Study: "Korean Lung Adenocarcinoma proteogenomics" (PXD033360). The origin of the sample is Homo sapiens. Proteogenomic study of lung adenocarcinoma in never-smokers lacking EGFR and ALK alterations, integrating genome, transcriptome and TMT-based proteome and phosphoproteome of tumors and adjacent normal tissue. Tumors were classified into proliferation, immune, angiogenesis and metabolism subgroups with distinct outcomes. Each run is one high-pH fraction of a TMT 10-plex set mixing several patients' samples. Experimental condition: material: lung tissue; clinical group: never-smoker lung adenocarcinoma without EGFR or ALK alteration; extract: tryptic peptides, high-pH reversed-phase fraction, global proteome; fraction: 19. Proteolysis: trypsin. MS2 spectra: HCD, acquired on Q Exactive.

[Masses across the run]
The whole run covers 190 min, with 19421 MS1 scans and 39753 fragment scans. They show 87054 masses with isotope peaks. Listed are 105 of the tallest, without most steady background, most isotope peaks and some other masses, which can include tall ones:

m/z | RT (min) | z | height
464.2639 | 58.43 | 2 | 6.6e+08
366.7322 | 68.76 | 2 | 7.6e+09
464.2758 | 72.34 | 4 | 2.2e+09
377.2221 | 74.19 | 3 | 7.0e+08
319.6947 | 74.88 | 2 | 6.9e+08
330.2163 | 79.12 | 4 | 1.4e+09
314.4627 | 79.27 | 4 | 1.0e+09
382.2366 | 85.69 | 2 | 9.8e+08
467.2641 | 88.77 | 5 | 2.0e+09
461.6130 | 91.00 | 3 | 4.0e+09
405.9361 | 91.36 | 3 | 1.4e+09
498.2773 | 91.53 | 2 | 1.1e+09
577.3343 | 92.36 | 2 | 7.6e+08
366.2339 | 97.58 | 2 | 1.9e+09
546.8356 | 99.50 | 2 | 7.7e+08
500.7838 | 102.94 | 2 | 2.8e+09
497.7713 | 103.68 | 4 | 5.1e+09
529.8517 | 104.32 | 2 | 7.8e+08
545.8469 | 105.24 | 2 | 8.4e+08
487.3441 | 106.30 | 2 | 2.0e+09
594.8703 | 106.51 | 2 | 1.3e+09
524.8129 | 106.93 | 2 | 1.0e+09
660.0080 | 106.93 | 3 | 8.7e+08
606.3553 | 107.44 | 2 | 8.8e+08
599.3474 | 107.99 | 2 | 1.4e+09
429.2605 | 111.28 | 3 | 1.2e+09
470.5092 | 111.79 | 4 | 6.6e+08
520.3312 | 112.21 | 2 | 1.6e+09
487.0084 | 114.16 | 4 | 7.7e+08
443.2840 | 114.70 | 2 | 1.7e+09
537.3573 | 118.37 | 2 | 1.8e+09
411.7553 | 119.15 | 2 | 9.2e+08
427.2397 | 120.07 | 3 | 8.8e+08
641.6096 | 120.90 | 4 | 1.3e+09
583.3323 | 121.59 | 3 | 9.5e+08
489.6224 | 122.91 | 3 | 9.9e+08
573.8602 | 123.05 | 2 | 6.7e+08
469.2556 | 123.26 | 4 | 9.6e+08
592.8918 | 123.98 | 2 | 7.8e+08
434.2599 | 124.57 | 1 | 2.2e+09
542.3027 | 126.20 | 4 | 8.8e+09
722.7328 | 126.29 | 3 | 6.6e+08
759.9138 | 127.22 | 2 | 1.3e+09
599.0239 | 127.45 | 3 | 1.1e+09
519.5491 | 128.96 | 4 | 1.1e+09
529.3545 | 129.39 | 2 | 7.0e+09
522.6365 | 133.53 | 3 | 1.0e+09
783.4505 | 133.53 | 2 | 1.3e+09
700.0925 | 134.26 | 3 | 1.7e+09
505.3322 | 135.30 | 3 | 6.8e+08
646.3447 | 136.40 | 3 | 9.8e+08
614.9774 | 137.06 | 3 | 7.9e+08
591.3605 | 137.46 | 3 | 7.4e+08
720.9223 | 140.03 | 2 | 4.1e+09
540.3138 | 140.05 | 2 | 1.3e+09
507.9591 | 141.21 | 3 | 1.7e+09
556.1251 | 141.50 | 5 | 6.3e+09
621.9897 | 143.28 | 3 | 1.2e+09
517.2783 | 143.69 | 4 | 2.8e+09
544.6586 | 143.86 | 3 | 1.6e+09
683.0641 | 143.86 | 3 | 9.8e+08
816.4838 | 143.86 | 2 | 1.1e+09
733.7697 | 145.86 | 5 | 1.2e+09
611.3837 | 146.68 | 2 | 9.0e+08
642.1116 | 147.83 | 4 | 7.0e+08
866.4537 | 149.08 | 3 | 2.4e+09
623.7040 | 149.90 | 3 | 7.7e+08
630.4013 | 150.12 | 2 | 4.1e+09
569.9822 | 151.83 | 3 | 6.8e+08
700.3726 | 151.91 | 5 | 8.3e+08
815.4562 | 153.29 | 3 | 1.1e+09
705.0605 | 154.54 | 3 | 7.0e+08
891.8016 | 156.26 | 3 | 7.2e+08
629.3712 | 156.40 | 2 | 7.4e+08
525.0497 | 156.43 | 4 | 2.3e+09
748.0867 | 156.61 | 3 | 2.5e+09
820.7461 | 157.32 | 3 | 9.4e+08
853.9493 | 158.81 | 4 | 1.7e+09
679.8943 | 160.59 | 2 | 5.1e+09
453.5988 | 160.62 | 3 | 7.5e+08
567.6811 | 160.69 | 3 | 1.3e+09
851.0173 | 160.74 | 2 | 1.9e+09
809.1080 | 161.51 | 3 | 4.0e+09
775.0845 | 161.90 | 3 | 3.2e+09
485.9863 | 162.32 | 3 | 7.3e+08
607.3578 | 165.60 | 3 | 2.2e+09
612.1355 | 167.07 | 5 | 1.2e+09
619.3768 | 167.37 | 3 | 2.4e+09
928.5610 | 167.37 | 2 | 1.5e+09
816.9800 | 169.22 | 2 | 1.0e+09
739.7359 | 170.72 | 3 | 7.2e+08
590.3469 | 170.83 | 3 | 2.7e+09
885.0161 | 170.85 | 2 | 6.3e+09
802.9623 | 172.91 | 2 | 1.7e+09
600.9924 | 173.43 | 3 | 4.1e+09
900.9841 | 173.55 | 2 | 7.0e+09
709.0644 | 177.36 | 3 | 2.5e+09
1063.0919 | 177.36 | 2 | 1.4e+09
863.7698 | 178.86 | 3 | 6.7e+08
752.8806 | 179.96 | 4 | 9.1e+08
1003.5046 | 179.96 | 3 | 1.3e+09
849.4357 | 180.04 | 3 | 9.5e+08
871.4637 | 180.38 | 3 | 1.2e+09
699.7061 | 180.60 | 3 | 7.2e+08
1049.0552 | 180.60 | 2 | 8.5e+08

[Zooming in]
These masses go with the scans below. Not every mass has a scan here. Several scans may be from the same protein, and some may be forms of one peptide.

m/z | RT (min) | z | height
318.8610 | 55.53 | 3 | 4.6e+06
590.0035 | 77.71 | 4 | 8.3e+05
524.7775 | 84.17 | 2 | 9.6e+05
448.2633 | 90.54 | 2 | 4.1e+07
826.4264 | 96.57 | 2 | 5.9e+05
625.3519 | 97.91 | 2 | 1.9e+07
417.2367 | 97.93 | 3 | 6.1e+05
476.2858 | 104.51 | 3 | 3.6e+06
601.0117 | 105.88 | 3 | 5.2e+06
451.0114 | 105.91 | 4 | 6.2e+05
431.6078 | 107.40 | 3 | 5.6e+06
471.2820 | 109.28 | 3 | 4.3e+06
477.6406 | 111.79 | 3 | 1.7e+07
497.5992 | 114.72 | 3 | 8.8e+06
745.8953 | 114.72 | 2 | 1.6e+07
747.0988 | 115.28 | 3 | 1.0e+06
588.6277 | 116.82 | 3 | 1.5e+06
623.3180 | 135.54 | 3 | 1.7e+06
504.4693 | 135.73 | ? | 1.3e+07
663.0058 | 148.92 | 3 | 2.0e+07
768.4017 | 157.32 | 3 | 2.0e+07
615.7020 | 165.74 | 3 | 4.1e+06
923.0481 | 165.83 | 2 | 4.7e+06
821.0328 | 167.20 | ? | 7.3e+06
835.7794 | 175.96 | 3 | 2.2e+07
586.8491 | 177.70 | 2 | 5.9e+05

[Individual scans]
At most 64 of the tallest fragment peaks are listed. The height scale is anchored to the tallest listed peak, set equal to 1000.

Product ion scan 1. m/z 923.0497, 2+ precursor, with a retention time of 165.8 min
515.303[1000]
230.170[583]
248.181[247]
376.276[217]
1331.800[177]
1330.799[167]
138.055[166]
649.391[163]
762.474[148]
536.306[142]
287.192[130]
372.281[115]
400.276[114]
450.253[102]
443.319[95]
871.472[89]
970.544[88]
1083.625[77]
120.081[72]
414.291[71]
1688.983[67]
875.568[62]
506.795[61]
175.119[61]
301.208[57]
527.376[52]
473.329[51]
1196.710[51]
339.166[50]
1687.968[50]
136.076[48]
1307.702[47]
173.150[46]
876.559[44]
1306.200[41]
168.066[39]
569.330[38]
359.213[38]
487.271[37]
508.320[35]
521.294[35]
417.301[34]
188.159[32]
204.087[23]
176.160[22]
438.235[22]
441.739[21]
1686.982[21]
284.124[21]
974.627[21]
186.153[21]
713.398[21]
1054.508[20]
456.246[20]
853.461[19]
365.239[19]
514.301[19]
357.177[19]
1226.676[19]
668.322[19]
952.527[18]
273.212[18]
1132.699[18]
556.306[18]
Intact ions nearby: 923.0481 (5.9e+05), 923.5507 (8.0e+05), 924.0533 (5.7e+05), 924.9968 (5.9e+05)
Identified fragments:
515.303 → b3
230.170 → intact tag
376.276 → y1
1331.800 → y10 13C
1330.799 → y10
649.391 → y3
762.474 → y4
536.306 → y2
287.192 → b1
372.281 → a2
400.276 → b2
871.472 → b7
970.544 → b8
1083.625 → b9
1196.710 → b10
569.330 → int. PTGTVI
974.627 → y6
713.398 → b5
456.246 → int. PTGTV
853.461 → b7-H2O
357.177 → int. PTGT
952.527 → b8-H2O
1132.699 → y8
Call: [TMT6plex]-GLDPTGTVILLC[Carbamidomethyl]K[TMT6plex], 0.99
Source protein: Superkiller complex protein 2 (SKIC2, Q15477)

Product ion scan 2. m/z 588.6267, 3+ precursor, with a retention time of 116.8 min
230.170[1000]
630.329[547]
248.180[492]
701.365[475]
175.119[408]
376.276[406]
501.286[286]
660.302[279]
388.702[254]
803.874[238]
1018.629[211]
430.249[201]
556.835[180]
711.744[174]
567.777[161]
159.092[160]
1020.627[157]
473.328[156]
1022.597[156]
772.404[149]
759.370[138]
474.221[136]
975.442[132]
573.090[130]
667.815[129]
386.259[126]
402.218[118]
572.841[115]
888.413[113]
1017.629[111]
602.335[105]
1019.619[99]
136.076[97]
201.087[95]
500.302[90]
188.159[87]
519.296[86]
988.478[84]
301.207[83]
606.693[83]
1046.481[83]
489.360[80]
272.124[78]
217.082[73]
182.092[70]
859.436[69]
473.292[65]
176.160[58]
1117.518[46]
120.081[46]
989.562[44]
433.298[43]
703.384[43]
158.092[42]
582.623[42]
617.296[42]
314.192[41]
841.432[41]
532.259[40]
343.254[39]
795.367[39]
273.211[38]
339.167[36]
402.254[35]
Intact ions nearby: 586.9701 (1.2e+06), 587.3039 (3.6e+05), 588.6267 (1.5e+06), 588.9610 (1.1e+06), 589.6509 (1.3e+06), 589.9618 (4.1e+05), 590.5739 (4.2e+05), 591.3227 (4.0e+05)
Identified fragments:
230.170 → intact tag
630.329 → b4
701.365 → b5
175.119 → y1
501.286 → b3
660.302 → y4-NH3
388.702 → y5 2+
430.249 → b2
567.777 → y9 2+
159.092 → W immonium
772.404 → b6
759.370 → y5-NH3
474.221 → y3-NH3
975.442 → y7-NH3
667.815 → y11 2+
888.413 → y6-NH3
602.335 → a4
201.087 → int. EA
988.478 → b8
301.207 → b1
1046.481 → y8-NH3
272.124 → int. AEA
217.082 → int. SE
859.436 → b7
473.292 → a3
1117.518 → y9-NH3
158.092 → y1-NH3
582.623 → precursor-H2O 3+
314.192 → y2-NH3
841.432 → b7-H2O
532.259 → y8 2+
273.211 → a1
339.167 → y4 2+
402.254 → a2
Call: [TMT6plex]-AEAEAASEVWC[Carbamidomethyl]RR, 0.99
Source protein: Arf-GAP domain and FG repeat-containing protein 2 (AGFG2, O95081)

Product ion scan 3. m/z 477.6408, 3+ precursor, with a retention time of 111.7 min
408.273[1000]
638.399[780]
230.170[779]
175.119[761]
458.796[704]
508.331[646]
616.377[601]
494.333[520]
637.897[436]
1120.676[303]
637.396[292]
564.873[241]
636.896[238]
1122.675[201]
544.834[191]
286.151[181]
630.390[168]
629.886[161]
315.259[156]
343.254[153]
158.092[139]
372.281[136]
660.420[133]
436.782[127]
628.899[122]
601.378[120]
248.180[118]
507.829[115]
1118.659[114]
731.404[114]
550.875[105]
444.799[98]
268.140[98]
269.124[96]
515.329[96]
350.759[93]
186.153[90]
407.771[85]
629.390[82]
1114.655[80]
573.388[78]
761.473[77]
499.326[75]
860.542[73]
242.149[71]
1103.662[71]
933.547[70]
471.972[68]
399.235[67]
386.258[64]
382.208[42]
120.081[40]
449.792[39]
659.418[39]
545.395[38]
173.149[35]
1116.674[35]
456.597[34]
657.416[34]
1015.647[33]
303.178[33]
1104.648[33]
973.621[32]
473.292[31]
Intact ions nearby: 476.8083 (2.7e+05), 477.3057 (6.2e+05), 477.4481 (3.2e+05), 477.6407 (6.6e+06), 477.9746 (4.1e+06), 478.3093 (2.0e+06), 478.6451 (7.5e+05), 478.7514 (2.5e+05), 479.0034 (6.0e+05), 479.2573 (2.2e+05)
Identified fragments:
408.273 → b3 2+
230.170 → intact tag
175.119 → y1
458.796 → b4 2+
508.331 → b5 2+
616.377 → y5
564.873 → b6 2+
544.834 → y7 2+
286.151 → y2-NH3
315.259 → a1
343.254 → b1
158.092 → y1-NH3
628.899 → b7 2+
731.404 → y6
515.329 → y4
350.759 → b2 2+
499.326 → b5-H2O 2+
242.149 → int. LQ
399.235 → y3-NH3
449.792 → b4-H2O 2+
1015.647 → b5
303.178 → y2
473.292 → int. K[TMT6plex]D
Call: [TMT6plex]-IK[TMT6plex]DTVLQR, 0.99
Source protein: Trifunctional purine biosynthetic protein adenosine-3 (GART, P22102)

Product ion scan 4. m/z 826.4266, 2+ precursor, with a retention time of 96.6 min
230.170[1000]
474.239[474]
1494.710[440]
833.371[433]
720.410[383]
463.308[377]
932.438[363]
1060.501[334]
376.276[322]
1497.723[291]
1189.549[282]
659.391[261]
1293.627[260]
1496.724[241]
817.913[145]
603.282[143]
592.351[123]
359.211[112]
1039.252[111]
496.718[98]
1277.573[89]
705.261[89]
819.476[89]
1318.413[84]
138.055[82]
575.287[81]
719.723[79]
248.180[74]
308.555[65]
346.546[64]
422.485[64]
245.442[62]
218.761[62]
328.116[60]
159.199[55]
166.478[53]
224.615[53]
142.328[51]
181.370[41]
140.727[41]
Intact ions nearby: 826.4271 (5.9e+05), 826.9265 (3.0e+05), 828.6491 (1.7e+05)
Identified fragments:
230.170 → intact tag
474.239 → b2
833.371 → b5
720.410 → y4
463.308 → y2
932.438 → b6
1060.501 → b7
376.276 → y1
1189.549 → b8
1293.627 → y9
817.913 → precursor-NH3 2+
603.282 → b3
592.351 → y3
359.211 → b1
819.476 → y5
575.287 → a3
Call: [TMT6plex]-EDETEVQESK[TMT6plex], 0.99
Source protein: A-kinase anchor protein 9 (AKAP9, Q99996)

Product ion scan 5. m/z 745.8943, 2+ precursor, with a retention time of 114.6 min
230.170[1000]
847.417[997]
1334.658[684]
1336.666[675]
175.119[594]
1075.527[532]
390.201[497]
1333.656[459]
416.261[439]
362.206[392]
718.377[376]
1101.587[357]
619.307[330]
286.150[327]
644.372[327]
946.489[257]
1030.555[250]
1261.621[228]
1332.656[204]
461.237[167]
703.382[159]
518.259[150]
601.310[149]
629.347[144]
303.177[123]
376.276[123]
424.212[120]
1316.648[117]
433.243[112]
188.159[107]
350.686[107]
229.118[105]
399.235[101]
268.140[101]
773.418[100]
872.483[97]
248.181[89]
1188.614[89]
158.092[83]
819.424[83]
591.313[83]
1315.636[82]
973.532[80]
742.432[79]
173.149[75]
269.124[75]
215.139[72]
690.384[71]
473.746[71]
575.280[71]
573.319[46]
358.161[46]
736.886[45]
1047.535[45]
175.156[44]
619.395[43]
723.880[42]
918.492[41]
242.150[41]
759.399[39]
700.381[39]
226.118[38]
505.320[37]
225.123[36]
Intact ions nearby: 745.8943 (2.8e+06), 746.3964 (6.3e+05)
Identified fragments:
230.170 → intact tag
847.417 → b6
175.119 → y1
1075.527 → b8
390.201 → b1
416.261 → y3
362.206 → a1
718.377 → b5
1101.587 → y10
619.307 → b4
286.150 → y2-NH3
644.372 → y5
946.489 → b7
1030.555 → y9
461.237 → b2
518.259 → b3
303.177 → y2
433.243 → a2
229.118 → int. VE
399.235 → y3-NH3
773.418 → y6
872.483 → y7
1188.614 → b9
158.092 → y1-NH3
819.424 → a6
591.313 → a4
973.532 → y8
690.384 → a5
358.161 → int. EVE
736.886 → precursor-H2O 2+
1047.535 → a8
918.492 → a7
242.150 → int. IQ
Call: [TMT6plex]-C[Carbamidomethyl]AGTVEVEIQR, 0.99
Source protein: Scavenger receptor cysteine-rich type 1 protein M130 (CD163, Q86VB7)

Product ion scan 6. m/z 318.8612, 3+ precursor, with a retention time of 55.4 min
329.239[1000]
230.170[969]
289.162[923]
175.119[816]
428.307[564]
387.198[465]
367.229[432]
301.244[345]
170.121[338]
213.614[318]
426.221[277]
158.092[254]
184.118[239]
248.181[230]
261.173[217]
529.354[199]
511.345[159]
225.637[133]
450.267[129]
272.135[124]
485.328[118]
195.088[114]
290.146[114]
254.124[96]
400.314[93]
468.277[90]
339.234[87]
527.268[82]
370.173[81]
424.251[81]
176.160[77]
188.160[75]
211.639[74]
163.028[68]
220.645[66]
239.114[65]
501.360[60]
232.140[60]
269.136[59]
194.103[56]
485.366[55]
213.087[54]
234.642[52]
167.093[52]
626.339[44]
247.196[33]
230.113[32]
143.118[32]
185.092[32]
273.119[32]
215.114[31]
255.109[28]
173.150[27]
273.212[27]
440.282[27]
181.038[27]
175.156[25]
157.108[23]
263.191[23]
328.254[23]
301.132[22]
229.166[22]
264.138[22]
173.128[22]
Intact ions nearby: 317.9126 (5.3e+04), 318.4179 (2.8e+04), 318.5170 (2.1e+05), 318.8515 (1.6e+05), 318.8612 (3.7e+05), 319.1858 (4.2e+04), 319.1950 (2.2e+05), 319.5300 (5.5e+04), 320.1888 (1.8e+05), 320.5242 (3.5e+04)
Identified fragments:
329.239 → b1
230.170 → intact tag
289.162 → y3
175.119 → y1
428.307 → b2
301.244 → a1
213.614 → y4 2+
426.221 → y4
158.092 → y1-NH3
529.354 → b3
511.345 → b3-H2O
272.135 → y3-NH3
195.088 → int. HG
400.314 → a2
527.268 → y5
239.114 → int. TH
501.360 → a3
232.140 → y2
167.093 → int. HG-CO
626.339 → y6
215.114 → y2-NH3
157.108 → y1-H2O
264.138 → y5 2+
Call: [TMT6plex]-VVTHGGR, 0.99
Source protein: Trifunctional purine biosynthetic protein adenosine-3 (GART, P22102)

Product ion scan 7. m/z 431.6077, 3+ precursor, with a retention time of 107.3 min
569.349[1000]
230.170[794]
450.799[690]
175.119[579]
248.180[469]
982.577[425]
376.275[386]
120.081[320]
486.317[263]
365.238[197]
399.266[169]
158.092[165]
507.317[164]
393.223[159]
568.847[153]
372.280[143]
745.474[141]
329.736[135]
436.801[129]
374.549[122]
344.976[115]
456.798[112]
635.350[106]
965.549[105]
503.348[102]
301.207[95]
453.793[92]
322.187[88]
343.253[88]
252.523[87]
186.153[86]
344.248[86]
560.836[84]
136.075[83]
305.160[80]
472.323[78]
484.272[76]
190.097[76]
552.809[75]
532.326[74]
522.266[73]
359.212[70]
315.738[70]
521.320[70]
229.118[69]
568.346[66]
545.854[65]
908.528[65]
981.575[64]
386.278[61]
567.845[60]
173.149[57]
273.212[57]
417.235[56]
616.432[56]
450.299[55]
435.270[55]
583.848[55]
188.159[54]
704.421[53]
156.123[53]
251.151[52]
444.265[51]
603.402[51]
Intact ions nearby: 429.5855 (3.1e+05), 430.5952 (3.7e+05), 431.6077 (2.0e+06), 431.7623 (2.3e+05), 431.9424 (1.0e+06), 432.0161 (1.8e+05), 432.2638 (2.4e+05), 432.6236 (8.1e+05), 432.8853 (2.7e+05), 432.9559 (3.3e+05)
Identified fragments:
230.170 → intact tag
175.119 → y1
120.081 → F immonium
486.317 → b5 2+
158.092 → y1-NH3
329.736 → b2 2+
635.350 → y5
301.207 → b1
322.187 → y2
305.160 → y2-NH3
522.266 → y4
386.278 → b3 2+
273.212 → a1
Call: [TMT6plex]-AK[TMT6plex]LAQ[Deamidated]FR, 0.85 / [TMT6plex]-AK[TMT6plex]LQ[Deamidated]AFR, 0.10
Source protein: A-kinase anchor protein 9 (AKAP9, Q99996)

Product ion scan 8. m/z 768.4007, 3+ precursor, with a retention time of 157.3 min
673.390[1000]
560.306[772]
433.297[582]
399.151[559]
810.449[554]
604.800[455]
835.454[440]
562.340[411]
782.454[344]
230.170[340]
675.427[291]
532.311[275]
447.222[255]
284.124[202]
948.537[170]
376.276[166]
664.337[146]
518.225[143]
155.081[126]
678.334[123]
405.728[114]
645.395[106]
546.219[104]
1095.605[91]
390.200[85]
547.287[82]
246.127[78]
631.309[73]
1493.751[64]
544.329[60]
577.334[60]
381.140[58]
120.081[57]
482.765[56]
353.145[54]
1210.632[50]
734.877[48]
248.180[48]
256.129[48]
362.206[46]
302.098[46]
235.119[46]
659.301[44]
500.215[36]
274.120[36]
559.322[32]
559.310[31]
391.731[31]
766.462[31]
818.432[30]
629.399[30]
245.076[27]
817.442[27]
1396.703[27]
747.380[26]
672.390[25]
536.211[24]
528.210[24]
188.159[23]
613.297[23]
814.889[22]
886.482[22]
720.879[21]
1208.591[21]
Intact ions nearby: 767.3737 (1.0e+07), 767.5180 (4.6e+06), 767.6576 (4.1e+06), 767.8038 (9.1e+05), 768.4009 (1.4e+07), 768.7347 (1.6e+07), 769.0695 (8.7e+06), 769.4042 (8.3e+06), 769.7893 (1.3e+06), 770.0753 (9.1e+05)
Identified fragments:
673.390 → b4
560.306 → b3
433.297 → y2
399.151 → int. PGED
810.449 → b5
604.800 → b9 2+
835.454 → y5
562.340 → y3
782.454 → a5
230.170 → intact tag
675.427 → y4
532.311 → a3
447.222 → b2
284.124 → int. PGE
948.537 → y6
376.276 → y1
155.081 → int. PG
678.334 → b10 2+
405.728 → b5 2+
645.395 → a4
546.219 → int. PGEDF
1095.605 → y7
390.200 → b1
547.287 → b8 2+
246.127 → int. LC[Carbamidomethyl]-CO
1493.751 → y11
544.329 → y3-H2O
120.081 → F immonium
482.765 → b7 2+
1210.632 → y8
734.877 → b11 2+
362.206 → a1
302.098 → int. GED
235.119 → int. HP
659.301 → int. PGEDFL
274.120 → int. LC[Carbamidomethyl]
818.432 → y5-NH3
245.076 → int. ED
817.442 → y5-H2O
1396.703 → y10
747.380 → y11 2+
814.889 → b12 2+
1208.591 → b9
Call: [TMT6plex]-C[Carbamidomethyl]GILHPGEDFLC[Carbamidomethyl]LEGK[TMT6plex], 0.60 / [TMT6plex]-C[Carbamidomethyl]GIIHPGEDFLC[Carbamidomethyl]LEGK[TMT6plex], 0.35
Source protein: Plasma membrane calcium-transporting ATPase 1 (ATP2B1, P20020) (or a close relative)

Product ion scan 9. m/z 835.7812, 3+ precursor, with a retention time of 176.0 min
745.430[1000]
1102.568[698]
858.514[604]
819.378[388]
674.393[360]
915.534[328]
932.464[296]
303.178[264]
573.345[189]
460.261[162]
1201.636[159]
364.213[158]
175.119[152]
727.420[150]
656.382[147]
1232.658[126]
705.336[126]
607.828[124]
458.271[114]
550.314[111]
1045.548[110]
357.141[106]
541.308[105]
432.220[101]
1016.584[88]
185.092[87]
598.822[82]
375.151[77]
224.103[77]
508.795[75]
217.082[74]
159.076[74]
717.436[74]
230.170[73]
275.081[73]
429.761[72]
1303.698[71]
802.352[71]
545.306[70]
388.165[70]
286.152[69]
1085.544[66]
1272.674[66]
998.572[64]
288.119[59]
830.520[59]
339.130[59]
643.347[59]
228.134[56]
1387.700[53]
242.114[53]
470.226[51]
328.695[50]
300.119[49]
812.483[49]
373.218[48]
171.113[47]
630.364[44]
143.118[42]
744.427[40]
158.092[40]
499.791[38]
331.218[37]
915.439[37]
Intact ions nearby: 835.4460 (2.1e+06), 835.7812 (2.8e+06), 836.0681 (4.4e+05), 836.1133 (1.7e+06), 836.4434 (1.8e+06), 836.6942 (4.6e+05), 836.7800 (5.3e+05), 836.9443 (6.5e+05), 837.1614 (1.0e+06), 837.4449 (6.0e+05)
Identified fragments:
745.430 → b5
1102.568 → y9
858.514 → b6
819.378 → y6
674.393 → b4
915.534 → b7
932.464 → y7
303.178 → y2
573.345 → b3
460.261 → b2
1201.636 → y10
175.119 → y1
727.420 → b5-H2O
656.382 → b4-H2O
1232.658 → b10
705.336 → y5
1045.548 → y8
432.220 → y3
1016.584 → b8
375.151 → int. GTTD
217.082 → int. TD
159.076 → int. GT
717.436 → a5
230.170 → intact tag
275.081 → int. NC[Carbamidomethyl]
1303.698 → b11
802.352 → y6-NH3
545.306 → y4
388.165 → int. LNC[Carbamidomethyl]
286.152 → y2-NH3
1085.544 → y9-NH3
1272.674 → y11
998.572 → b8-H2O
288.119 → int. TDA
830.520 → a6
228.134 → int. LN
1387.700 → y12
171.113 → int. LG
143.118 → int. LG-CO
158.092 → y1-NH3
331.218 → b1
915.439 → y7-NH3
Call: [TMT6plex]-TELTALGTTDAVGLLNC[Carbamidomethyl]LEQR picked at isotope +1, 0.99
Source protein: A-kinase anchor protein 9 (AKAP9, Q99996)

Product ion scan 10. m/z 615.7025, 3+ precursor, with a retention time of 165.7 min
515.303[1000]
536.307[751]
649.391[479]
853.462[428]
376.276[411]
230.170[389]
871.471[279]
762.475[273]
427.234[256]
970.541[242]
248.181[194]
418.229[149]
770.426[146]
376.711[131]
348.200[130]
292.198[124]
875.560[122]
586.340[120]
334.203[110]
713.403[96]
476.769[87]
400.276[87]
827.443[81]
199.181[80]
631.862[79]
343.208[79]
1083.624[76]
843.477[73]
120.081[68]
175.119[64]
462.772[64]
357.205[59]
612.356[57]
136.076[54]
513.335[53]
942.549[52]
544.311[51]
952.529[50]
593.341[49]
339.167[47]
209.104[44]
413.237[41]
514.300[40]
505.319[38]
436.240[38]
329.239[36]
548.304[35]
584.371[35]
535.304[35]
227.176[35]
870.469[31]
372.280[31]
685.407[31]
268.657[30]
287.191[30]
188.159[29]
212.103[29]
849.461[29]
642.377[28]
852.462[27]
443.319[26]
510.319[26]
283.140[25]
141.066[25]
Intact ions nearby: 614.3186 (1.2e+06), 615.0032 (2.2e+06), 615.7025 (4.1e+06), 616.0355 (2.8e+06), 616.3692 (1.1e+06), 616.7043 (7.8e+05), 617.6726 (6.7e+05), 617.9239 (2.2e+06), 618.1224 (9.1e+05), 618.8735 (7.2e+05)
Same neutral mass as scan 1, at another charge and at about the same time. The peaks in common include scan 1's b5, b7, b8, b9, y1, y2, y3 and y4.
Identified fragments:
515.303 → b3
536.307 → y2
649.391 → y3
853.462 → b7-H2O
376.276 → y1
230.170 → intact tag
871.471 → b7
762.475 → y4
970.541 → b8
770.426 → b6
875.560 → y5
713.403 → b5
400.276 → b2
199.181 → int. IL-CO
1083.624 → b9
843.477 → a7
612.356 → b4
942.549 → a8
952.529 → b8-H2O
227.176 → int. IL
372.280 → a2
685.407 → a5
268.657 → y2 2+
287.191 → b1
Call: [TMT6plex]-GLDPTGTVILLC[Carbamidomethyl]K[TMT6plex], 0.99
Source protein: Superkiller complex protein 2 (SKIC2, Q15477)

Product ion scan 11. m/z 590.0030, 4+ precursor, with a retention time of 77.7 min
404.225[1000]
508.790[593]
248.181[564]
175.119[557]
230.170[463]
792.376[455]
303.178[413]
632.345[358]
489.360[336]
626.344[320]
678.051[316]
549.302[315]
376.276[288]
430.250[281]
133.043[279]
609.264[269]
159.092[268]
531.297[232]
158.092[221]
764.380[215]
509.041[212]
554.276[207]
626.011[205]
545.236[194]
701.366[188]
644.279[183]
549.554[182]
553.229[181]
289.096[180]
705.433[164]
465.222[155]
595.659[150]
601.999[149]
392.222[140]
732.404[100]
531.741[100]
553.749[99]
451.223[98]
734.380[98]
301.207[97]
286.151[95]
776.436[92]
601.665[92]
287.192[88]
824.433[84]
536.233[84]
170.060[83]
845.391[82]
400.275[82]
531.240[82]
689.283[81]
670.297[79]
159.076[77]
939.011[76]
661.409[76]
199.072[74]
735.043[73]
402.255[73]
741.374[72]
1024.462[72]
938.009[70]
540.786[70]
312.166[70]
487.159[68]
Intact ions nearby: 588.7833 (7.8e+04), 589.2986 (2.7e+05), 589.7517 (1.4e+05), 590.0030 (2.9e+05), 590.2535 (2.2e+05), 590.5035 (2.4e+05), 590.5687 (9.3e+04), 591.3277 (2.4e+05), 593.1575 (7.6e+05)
Identified fragments:
404.225 → y4
175.119 → y1
230.170 → intact tag
792.376 → b5
303.178 → y3
632.345 → b4
430.250 → b2
133.043 → C(cam) immonium
609.264 → b8 2+
159.092 → W immonium
531.297 → b3
158.092 → y1-NH3
764.380 → a5
545.236 → b7 2+
289.096 → int. C[Carbamidomethyl]AG
465.222 → b6 2+
301.207 → b1
286.151 → y3-NH3
536.233 → b7-H2O 2+
845.391 → y8-CH4SO
689.283 → b9 2+
402.255 → a2
Call: [TMT6plex]-AETTC[Carbamidomethyl]HC[Carbamidomethyl]QC[Carbamidomethyl]AGM[Oxidation]DWTGAR, 0.90
Source protein: Resistin (RETN, Q9HD89)

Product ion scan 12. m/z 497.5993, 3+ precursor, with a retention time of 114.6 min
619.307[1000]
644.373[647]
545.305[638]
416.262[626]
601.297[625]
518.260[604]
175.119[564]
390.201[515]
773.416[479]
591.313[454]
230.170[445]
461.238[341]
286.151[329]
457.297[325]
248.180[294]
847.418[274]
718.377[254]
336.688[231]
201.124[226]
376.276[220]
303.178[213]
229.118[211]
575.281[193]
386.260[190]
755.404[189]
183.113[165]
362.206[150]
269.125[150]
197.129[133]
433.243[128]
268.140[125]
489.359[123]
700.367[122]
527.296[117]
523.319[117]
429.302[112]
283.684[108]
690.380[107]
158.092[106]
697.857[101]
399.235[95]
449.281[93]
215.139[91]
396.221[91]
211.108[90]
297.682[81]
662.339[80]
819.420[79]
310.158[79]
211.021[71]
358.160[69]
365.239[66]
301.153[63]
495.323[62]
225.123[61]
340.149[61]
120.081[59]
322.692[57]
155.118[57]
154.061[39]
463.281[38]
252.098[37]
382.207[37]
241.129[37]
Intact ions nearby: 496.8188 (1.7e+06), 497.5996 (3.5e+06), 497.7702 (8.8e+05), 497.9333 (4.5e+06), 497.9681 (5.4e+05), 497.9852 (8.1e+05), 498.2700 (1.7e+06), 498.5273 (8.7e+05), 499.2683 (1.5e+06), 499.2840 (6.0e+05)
Same neutral mass as scan 5, at another charge and at about the same time. The peaks in common include that scan's b4, b5, b6, y1, y2, y3, y5 and y6.
Identified fragments:
619.307 → b4
644.373 → y5
545.305 → y4
416.262 → y3
601.297 → b4-H2O
518.260 → b3
175.119 → y1
390.201 → b1
773.416 → y6
591.313 → a4
230.170 → intact tag
461.238 → b2
286.151 → y2-NH3
847.418 → b6
718.377 → b5
201.124 → int. TV
303.178 → y2
229.118 → int. VE
755.404 → y6-H2O
183.113 → int. TV-H2O
362.206 → a1
433.243 → a2
700.367 → b5-H2O
527.296 → y4-H2O
690.380 → a5
158.092 → y1-NH3
399.235 → y3-NH3
211.108 → int. VE-H2O
819.420 → a6
358.160 → int. EVE
340.149 → int. EVE-H2O
322.692 → y5 2+
Call: [TMT6plex]-C[Carbamidomethyl]AGTVEVEIQR, 0.99
Source protein: Scavenger receptor cysteine-rich type 1 protein M130 (CD163, Q86VB7)

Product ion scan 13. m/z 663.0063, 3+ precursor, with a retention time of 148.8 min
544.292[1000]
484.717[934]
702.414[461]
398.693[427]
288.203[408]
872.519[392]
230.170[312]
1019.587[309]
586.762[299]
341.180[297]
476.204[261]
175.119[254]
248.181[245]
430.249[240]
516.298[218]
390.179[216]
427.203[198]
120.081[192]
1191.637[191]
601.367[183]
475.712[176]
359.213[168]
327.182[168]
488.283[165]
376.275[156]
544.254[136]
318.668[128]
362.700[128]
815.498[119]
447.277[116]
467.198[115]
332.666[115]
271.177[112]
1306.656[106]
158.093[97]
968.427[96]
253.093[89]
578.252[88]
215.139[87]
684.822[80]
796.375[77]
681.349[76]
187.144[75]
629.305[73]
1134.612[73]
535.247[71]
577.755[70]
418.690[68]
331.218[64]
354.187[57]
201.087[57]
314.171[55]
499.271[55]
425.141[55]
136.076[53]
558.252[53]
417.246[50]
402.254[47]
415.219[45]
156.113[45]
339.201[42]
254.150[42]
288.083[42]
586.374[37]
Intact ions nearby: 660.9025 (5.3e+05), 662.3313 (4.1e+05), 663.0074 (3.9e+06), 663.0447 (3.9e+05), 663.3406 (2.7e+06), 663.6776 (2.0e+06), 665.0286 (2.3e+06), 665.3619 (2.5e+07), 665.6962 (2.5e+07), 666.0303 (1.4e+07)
Identified fragments:
544.292 → b3
484.717 → b7 2+
702.414 → y6
398.693 → b5 2+
288.203 → y2
872.519 → y8
230.170 → intact tag
1019.587 → y9
586.762 → b9 2+
341.180 → b4 2+
476.204 → b7-NH3 2+
175.119 → y1
430.249 → b2
516.298 → a3
390.179 → b5-NH3 2+
427.203 → b6 2+
120.081 → F immonium
1191.637 → y11
601.367 → y5
475.712 → b7-H2O 2+
359.213 → b1
488.283 → y4
815.498 → y7
332.666 → b4-NH3 2+
271.177 → y2-NH3
1306.656 → y12
158.093 → y1-NH3
968.427 → b7
253.093 → int. HD
578.252 → b9-NH3 2+
215.139 → int. IT
684.822 → b11-H2O 2+
796.375 → b5
681.349 → b4
187.144 → int. IT-CO
1134.612 → y10
577.755 → b9-H2O 2+
418.690 → b6-NH3 2+
331.218 → a1
201.087 → int. AE
314.171 → int. LAE
425.141 → int. HDGD
558.252 → b8 2+
417.246 → y3
402.254 → a2
415.219 → int. TLAE
288.083 → int. DGD
Call: [TMT6plex]-EANHDGDFGITLAELR, 0.99
Source protein: Plasma membrane calcium-transporting ATPase 1 (ATP2B1, P20020)

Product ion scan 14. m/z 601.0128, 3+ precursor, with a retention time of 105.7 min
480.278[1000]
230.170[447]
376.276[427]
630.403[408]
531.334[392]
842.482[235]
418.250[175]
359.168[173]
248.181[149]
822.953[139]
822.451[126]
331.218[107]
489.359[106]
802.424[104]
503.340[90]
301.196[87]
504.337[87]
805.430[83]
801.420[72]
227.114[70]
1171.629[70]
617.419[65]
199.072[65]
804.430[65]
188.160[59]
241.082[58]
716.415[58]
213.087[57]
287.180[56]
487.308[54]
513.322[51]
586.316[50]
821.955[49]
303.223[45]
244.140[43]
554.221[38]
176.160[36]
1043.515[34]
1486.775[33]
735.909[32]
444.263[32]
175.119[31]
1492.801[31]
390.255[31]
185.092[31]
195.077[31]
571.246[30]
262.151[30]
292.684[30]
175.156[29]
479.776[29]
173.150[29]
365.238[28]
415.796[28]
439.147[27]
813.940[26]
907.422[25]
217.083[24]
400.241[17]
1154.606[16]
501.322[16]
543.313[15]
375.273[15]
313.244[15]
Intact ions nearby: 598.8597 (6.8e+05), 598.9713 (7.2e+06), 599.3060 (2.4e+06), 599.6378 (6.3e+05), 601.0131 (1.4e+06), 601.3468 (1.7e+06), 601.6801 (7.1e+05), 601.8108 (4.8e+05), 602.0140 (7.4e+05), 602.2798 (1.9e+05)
Identified fragments:
480.278 → y6 2+
230.170 → intact tag
376.276 → y1
630.403 → b4
531.334 → b3
842.482 → b6
418.250 → b2
359.168 → int. DSR
331.218 → b1
503.340 → a3
301.196 → y3 2+
504.337 → y2
1171.629 → y8
716.415 → y4
213.087 → int. PD
487.308 → y2-NH3
513.322 → b3-H2O
586.316 → y8 2+
303.223 → a1
244.140 → int. SR
735.909 → y11 2+
390.255 → a2
185.092 → int. PD-CO
571.246 → int. PDSRD
292.684 → y3-NH3 2+
400.241 → b2-H2O
1154.606 → y8-NH3
543.313 → b8 2+
Call: [TMT6plex]-TSLVPDSRDPQK[TMT6plex], 0.99
Source protein: Arf-GAP domain and FG repeat-containing protein 2 (AGFG2, O95081)

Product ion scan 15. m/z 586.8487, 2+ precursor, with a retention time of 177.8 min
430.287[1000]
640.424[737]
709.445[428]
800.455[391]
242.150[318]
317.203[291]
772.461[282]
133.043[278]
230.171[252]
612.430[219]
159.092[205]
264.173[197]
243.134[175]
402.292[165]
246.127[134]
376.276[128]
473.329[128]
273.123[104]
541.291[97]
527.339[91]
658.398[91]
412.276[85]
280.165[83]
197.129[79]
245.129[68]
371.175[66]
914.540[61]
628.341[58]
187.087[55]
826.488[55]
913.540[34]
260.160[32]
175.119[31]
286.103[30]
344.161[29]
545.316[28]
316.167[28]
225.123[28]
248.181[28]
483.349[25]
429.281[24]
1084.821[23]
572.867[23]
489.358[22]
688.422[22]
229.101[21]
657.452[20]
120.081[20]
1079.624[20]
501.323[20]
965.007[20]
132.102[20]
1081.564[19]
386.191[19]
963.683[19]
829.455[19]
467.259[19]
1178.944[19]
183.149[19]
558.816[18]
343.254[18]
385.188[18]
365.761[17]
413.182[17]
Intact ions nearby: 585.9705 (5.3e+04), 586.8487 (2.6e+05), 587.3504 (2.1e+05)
Identified fragments: no ion series assigned
Call: not identified

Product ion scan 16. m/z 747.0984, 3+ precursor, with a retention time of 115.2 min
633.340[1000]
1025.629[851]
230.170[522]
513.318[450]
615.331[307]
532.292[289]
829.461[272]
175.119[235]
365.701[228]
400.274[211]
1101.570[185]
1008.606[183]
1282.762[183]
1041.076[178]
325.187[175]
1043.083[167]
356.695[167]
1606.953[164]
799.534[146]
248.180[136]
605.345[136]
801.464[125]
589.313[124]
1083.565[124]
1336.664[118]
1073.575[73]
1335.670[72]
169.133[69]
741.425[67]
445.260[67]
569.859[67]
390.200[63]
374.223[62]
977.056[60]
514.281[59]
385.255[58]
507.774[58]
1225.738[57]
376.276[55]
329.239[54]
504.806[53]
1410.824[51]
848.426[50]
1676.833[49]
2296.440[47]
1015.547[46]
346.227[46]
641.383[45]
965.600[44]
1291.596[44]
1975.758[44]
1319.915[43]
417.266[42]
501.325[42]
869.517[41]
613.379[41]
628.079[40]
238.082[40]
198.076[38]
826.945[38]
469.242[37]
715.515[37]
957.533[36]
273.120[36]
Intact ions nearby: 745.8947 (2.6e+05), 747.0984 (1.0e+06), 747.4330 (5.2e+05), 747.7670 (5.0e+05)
Identified fragments:
633.340 → b5
1025.629 → y7
230.170 → intact tag
513.318 → y7 2+
615.331 → b5-H2O
532.292 → b4
829.461 → b7
175.119 → y1
400.274 → y5 2+
1101.570 → b10
1008.606 → y7-NH3
1282.762 → y10
325.187 → int. PVQ
1606.953 → y13
799.534 → y5
605.345 → a5
801.464 → a7
1083.565 → b10-H2O
1073.575 → a10
741.425 → precursor-NH3 3+
445.260 → b3
569.859 → y8 2+
374.223 → b2
977.056 → y17 2+
514.281 → b4-H2O
385.255 → y3
1225.738 → y9
504.806 → y7-NH3 2+
1410.824 → y11
346.227 → a2
641.383 → int. PEGK[TMT6plex]
417.266 → a3
613.379 → y9 2+
469.242 → int. PVQGS
273.120 → int. QGS
Call: [TMT6plex]-GSASTPVQGSIPEGK[TMT6plex]PLR, 0.99
Source protein: Arf-GAP domain and FG repeat-containing protein 2 (AGFG2, O95081)

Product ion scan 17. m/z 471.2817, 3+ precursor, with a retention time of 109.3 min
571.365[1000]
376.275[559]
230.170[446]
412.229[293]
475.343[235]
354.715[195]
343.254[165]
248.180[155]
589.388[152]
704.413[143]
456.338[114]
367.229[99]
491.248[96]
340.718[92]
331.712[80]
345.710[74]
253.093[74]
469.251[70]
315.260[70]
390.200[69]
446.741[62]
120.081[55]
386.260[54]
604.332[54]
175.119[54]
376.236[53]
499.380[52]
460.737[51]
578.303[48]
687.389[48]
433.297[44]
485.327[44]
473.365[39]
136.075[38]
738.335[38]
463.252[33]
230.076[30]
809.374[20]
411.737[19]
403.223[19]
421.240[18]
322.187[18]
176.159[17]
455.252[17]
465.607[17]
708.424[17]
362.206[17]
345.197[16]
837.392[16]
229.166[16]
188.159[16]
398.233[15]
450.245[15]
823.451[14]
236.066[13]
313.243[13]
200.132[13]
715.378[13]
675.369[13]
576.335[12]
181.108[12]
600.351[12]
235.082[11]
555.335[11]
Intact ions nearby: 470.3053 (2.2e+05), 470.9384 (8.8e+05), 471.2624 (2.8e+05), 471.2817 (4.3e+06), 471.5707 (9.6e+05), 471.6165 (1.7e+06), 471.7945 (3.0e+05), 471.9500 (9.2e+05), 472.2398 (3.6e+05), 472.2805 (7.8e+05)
Identified fragments:
571.365 → b3
376.275 → y1
230.170 → intact tag
412.229 → b5 2+
475.343 → y2
354.715 → b4 2+
343.254 → b1
589.388 → y3
704.413 → y4
456.338 → b2
345.710 → b4-H2O 2+
253.093 → int. DH
469.251 → b6 2+
315.260 → a1
460.737 → b6-NH3 2+
687.389 → y4-NH3
230.076 → int. DN
403.223 → b5-H2O 2+
421.240 → y5 2+
465.607 → precursor-NH3 3+
708.424 → b4
823.451 → b5
Call: [TMT6plex]-LLDHDNVK[TMT6plex], 0.99
Source protein: Ganglioside-induced differentiation-associated protein 1 (GDAP1, Q8TB36)

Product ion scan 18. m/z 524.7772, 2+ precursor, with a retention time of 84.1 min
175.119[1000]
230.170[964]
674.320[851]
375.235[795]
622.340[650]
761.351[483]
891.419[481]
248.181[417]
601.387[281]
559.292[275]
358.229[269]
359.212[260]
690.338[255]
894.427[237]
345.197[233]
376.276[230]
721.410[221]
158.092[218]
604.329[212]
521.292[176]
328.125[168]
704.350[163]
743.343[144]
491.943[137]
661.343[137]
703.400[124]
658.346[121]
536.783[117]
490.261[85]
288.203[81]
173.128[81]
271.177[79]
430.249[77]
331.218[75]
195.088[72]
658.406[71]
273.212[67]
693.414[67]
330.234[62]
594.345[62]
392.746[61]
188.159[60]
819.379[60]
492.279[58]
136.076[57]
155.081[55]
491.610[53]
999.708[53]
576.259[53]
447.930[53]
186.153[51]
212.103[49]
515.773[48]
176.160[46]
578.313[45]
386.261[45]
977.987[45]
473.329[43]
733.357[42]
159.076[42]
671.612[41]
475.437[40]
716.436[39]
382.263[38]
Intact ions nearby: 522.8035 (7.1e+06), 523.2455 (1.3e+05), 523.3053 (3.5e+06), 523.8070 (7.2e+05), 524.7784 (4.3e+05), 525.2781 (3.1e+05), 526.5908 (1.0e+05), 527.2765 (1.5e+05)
Identified fragments:
175.119 → y1
230.170 → intact tag
674.320 → b4
375.235 → y3
761.351 → b5
559.292 → b3
359.212 → b1
690.338 → y6
158.092 → y1-NH3
743.343 → b5-H2O
490.261 → y4
288.203 → y2
271.177 → y2-NH3
430.249 → b2
331.218 → a1
515.773 → precursor-H2O 2+
733.357 → a5
Call: [TMT6plex]-EAEDSLR, 0.99
Source protein: Asparagine--tRNA ligase, cytoplasmic (NARS1, O43776)

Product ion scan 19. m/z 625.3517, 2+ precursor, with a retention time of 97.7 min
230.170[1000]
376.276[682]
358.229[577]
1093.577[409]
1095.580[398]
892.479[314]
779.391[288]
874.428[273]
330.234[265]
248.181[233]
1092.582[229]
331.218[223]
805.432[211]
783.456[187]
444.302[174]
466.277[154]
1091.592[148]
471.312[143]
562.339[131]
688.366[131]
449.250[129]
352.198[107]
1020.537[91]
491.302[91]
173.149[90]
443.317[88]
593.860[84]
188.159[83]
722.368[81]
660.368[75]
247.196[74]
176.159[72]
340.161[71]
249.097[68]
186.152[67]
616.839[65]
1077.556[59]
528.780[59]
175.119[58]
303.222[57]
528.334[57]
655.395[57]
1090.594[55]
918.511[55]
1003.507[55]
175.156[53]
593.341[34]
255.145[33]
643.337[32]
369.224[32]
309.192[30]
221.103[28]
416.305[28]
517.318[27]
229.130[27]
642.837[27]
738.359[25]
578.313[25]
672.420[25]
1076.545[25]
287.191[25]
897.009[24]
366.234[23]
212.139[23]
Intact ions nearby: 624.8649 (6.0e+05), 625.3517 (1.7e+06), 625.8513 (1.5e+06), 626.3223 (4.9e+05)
Identified fragments:
230.170 → intact tag
376.276 → y1
358.229 → b1
892.479 → y6
779.391 → y5
874.428 → b6
330.234 → a1
471.312 → b2
562.339 → y3
688.366 → b4
491.302 → y2
443.317 → a2
722.368 → y4
660.368 → a4
616.839 → precursor-NH3 2+
528.334 → b3
Call: [TMT6plex]-QLGC[Carbamidomethyl]ADK[TMT6plex], 0.99
Source protein: Scavenger receptor cysteine-rich type 1 protein M130 (CD163, Q86VB7)

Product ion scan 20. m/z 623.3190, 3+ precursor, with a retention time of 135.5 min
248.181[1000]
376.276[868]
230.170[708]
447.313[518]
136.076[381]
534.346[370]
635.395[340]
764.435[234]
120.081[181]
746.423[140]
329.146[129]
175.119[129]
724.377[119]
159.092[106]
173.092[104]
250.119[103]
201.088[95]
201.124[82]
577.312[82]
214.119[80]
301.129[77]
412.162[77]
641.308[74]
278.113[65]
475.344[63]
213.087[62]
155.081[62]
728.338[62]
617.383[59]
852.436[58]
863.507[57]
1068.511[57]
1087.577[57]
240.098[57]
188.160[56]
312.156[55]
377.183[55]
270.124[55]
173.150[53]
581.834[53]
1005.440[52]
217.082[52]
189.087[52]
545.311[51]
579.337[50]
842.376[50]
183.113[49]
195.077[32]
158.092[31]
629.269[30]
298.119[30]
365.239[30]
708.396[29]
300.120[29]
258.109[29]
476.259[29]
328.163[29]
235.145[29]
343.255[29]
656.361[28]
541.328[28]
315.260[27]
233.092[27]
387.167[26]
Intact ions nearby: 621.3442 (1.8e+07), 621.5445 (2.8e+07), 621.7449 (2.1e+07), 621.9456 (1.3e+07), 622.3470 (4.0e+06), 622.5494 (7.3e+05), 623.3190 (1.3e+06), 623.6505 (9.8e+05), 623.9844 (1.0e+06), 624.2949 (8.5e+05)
Identified fragments:
376.276 → y1
230.170 → intact tag
447.313 → y2
136.076 → Y immonium
534.346 → y3
635.395 → y4
764.435 → y5
746.423 → y5-H2O
329.146 → b3
159.092 → W immonium
173.092 → a2
250.119 → int. NY-CO
201.088 → b2
214.119 → int. NV
301.129 → int. WN
278.113 → int. NY
728.338 → b6
617.383 → y4-H2O
863.507 → y6
240.098 → int. EQ-H2O
377.183 → int. VNY
1005.440 → b8
189.087 → int. TS
842.376 → b7
629.269 → b5
258.109 → int. EQ
328.163 → int. NVN
Call: AEQWNVNYVETSAK[TMT6plex], 0.99
Source protein: Ras-related protein Ral-A (RALA, P11233)

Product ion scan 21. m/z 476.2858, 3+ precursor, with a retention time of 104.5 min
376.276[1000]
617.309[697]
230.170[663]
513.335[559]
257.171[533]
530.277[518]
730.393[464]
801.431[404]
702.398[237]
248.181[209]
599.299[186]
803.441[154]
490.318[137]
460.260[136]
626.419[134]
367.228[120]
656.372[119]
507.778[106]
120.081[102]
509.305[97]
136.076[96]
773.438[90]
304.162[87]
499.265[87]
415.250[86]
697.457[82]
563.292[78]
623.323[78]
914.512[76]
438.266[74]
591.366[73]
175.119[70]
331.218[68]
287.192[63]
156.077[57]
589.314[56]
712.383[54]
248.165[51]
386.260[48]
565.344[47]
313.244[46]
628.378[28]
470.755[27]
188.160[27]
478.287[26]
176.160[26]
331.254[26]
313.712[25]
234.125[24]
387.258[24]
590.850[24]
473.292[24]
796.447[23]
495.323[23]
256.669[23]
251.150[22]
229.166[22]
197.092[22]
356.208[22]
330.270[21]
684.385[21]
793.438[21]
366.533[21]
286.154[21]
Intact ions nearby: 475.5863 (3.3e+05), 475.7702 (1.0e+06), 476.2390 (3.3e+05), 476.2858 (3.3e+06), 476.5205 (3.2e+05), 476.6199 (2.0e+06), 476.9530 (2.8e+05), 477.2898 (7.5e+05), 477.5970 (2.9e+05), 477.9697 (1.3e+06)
Identified fragments:
376.276 → y1
617.309 → b4
230.170 → intact tag
513.335 → y2
257.171 → y2 2+
530.277 → b3
730.393 → b5
801.431 → b6
702.398 → a5
599.299 → b4-H2O
626.419 → y3
773.438 → a6
415.250 → b2
697.457 → y4
914.512 → b7
287.192 → b1
589.314 → a4
712.383 → b5-H2O
313.712 → y3 2+
387.258 → a2
495.323 → y2-H2O
251.150 → int. LH
Call: [TMT6plex]-GQN[Deamidated]SLALHK[TMT6plex], 0.98
Source protein: Ras-related protein Ral-A (RALA, P11233)

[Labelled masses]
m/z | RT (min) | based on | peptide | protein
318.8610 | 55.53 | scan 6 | [TMT6plex]-VVTHGGR | GART
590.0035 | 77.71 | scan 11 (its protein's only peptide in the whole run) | [TMT6plex]-AETTC[Carbamidomethyl]HC[Carbamidomethyl]QC[Carbamidomethyl]AGM[Oxidation]DWTGAR | RETN (rests on one peptide)
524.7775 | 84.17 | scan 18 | [TMT6plex]-EAEDSLR | NARS1
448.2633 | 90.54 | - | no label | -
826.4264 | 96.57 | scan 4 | [TMT6plex]-EDETEVQESK[TMT6plex] | AKAP9
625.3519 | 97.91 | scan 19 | [TMT6plex]-QLGC[Carbamidomethyl]ADK[TMT6plex] | CD163
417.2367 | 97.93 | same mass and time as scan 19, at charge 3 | [TMT6plex]-QLGC[Carbamidomethyl]ADK[TMT6plex] | CD163
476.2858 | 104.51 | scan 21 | [TMT6plex]-GQN[Deamidated]SLALHK[TMT6plex] | RALA
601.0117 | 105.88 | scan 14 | [TMT6plex]-TSLVPDSRDPQK[TMT6plex] | AGFG2
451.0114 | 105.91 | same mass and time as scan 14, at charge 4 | [TMT6plex]-TSLVPDSRDPQK[TMT6plex] | AGFG2
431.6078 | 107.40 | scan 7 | [TMT6plex]-AK[TMT6plex]LAQ[Deamidated]FR | AKAP9
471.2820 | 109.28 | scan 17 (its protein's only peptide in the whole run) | [TMT6plex]-LLDHDNVK[TMT6plex] | GDAP1 (rests on one peptide)
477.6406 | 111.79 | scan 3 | [TMT6plex]-IK[TMT6plex]DTVLQR | GART
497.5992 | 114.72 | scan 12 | [TMT6plex]-C[Carbamidomethyl]AGTVEVEIQR | CD163
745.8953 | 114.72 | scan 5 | [TMT6plex]-C[Carbamidomethyl]AGTVEVEIQR | CD163
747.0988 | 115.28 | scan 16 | [TMT6plex]-GSASTPVQGSIPEGK[TMT6plex]PLR | AGFG2
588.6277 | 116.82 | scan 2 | [TMT6plex]-AEAEAASEVWC[Carbamidomethyl]RR | AGFG2
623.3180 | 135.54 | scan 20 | AEQWNVNYVETSAK[TMT6plex] | RALA
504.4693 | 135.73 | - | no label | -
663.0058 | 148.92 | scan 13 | [TMT6plex]-EANHDGDFGITLAELR | ATP2B1
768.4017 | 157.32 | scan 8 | [TMT6plex]-C[Carbamidomethyl]GILHPGEDFLC[Carbamidomethyl]LEGK[TMT6plex] (I or L uncertain) | ATP2B1 (or a close relative)
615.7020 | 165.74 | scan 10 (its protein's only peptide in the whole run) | [TMT6plex]-GLDPTGTVILLC[Carbamidomethyl]K[TMT6plex] | SKIC2 (rests on one peptide)
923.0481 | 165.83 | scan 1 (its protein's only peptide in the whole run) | [TMT6plex]-GLDPTGTVILLC[Carbamidomethyl]K[TMT6plex] | SKIC2 (rests on one peptide)
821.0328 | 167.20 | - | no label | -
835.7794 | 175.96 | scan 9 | [TMT6plex]-TELTALGTTDAVGLLNC[Carbamidomethyl]LEQR picked at isotope +1 | AKAP9
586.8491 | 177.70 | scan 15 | no label | -

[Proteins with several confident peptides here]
- Scans 2, 14 and 16: 3 peptides of Arf-GAP domain and FG repeat-containing protein 2 (AGFG2, O95081). These scans cover residues 20-32, 119-130 and 159-176 of its 481 residues.
- Scans 3 and 6: 2 peptides of Trifunctional purine biosynthetic protein adenosine-3 (GART, P22102). These scans cover residues 250-257 and 379-385 of its 1010 residues.
- Scans 4, 7 and 9: 3 peptides of A-kinase anchor protein 9 (AKAP9, Q99996). These scans cover residues 15-21, 2753-2762 and 3047-3067 of its 3907 residues.
- Scans 5, 12 and 19: 2 peptides of Scavenger receptor cysteine-rich type 1 protein M130 (CD163, Q86VB7). These scans cover residues 382-392 and 866-872 of its 1156 residues.
- Scans 8 and 13: 2 peptides of Plasma membrane calcium-transporting ATPase 1 (ATP2B1, P20020). These scans cover residues 20-35 and 722-737 of its 1220 residues. 1 of the peptides could also come from a close relative.
- Scans 20 and 21: 2 peptides of Ras-related protein Ral-A (RALA, P11233). These scans cover residues 8-16 and 146-159 of its 206 residues.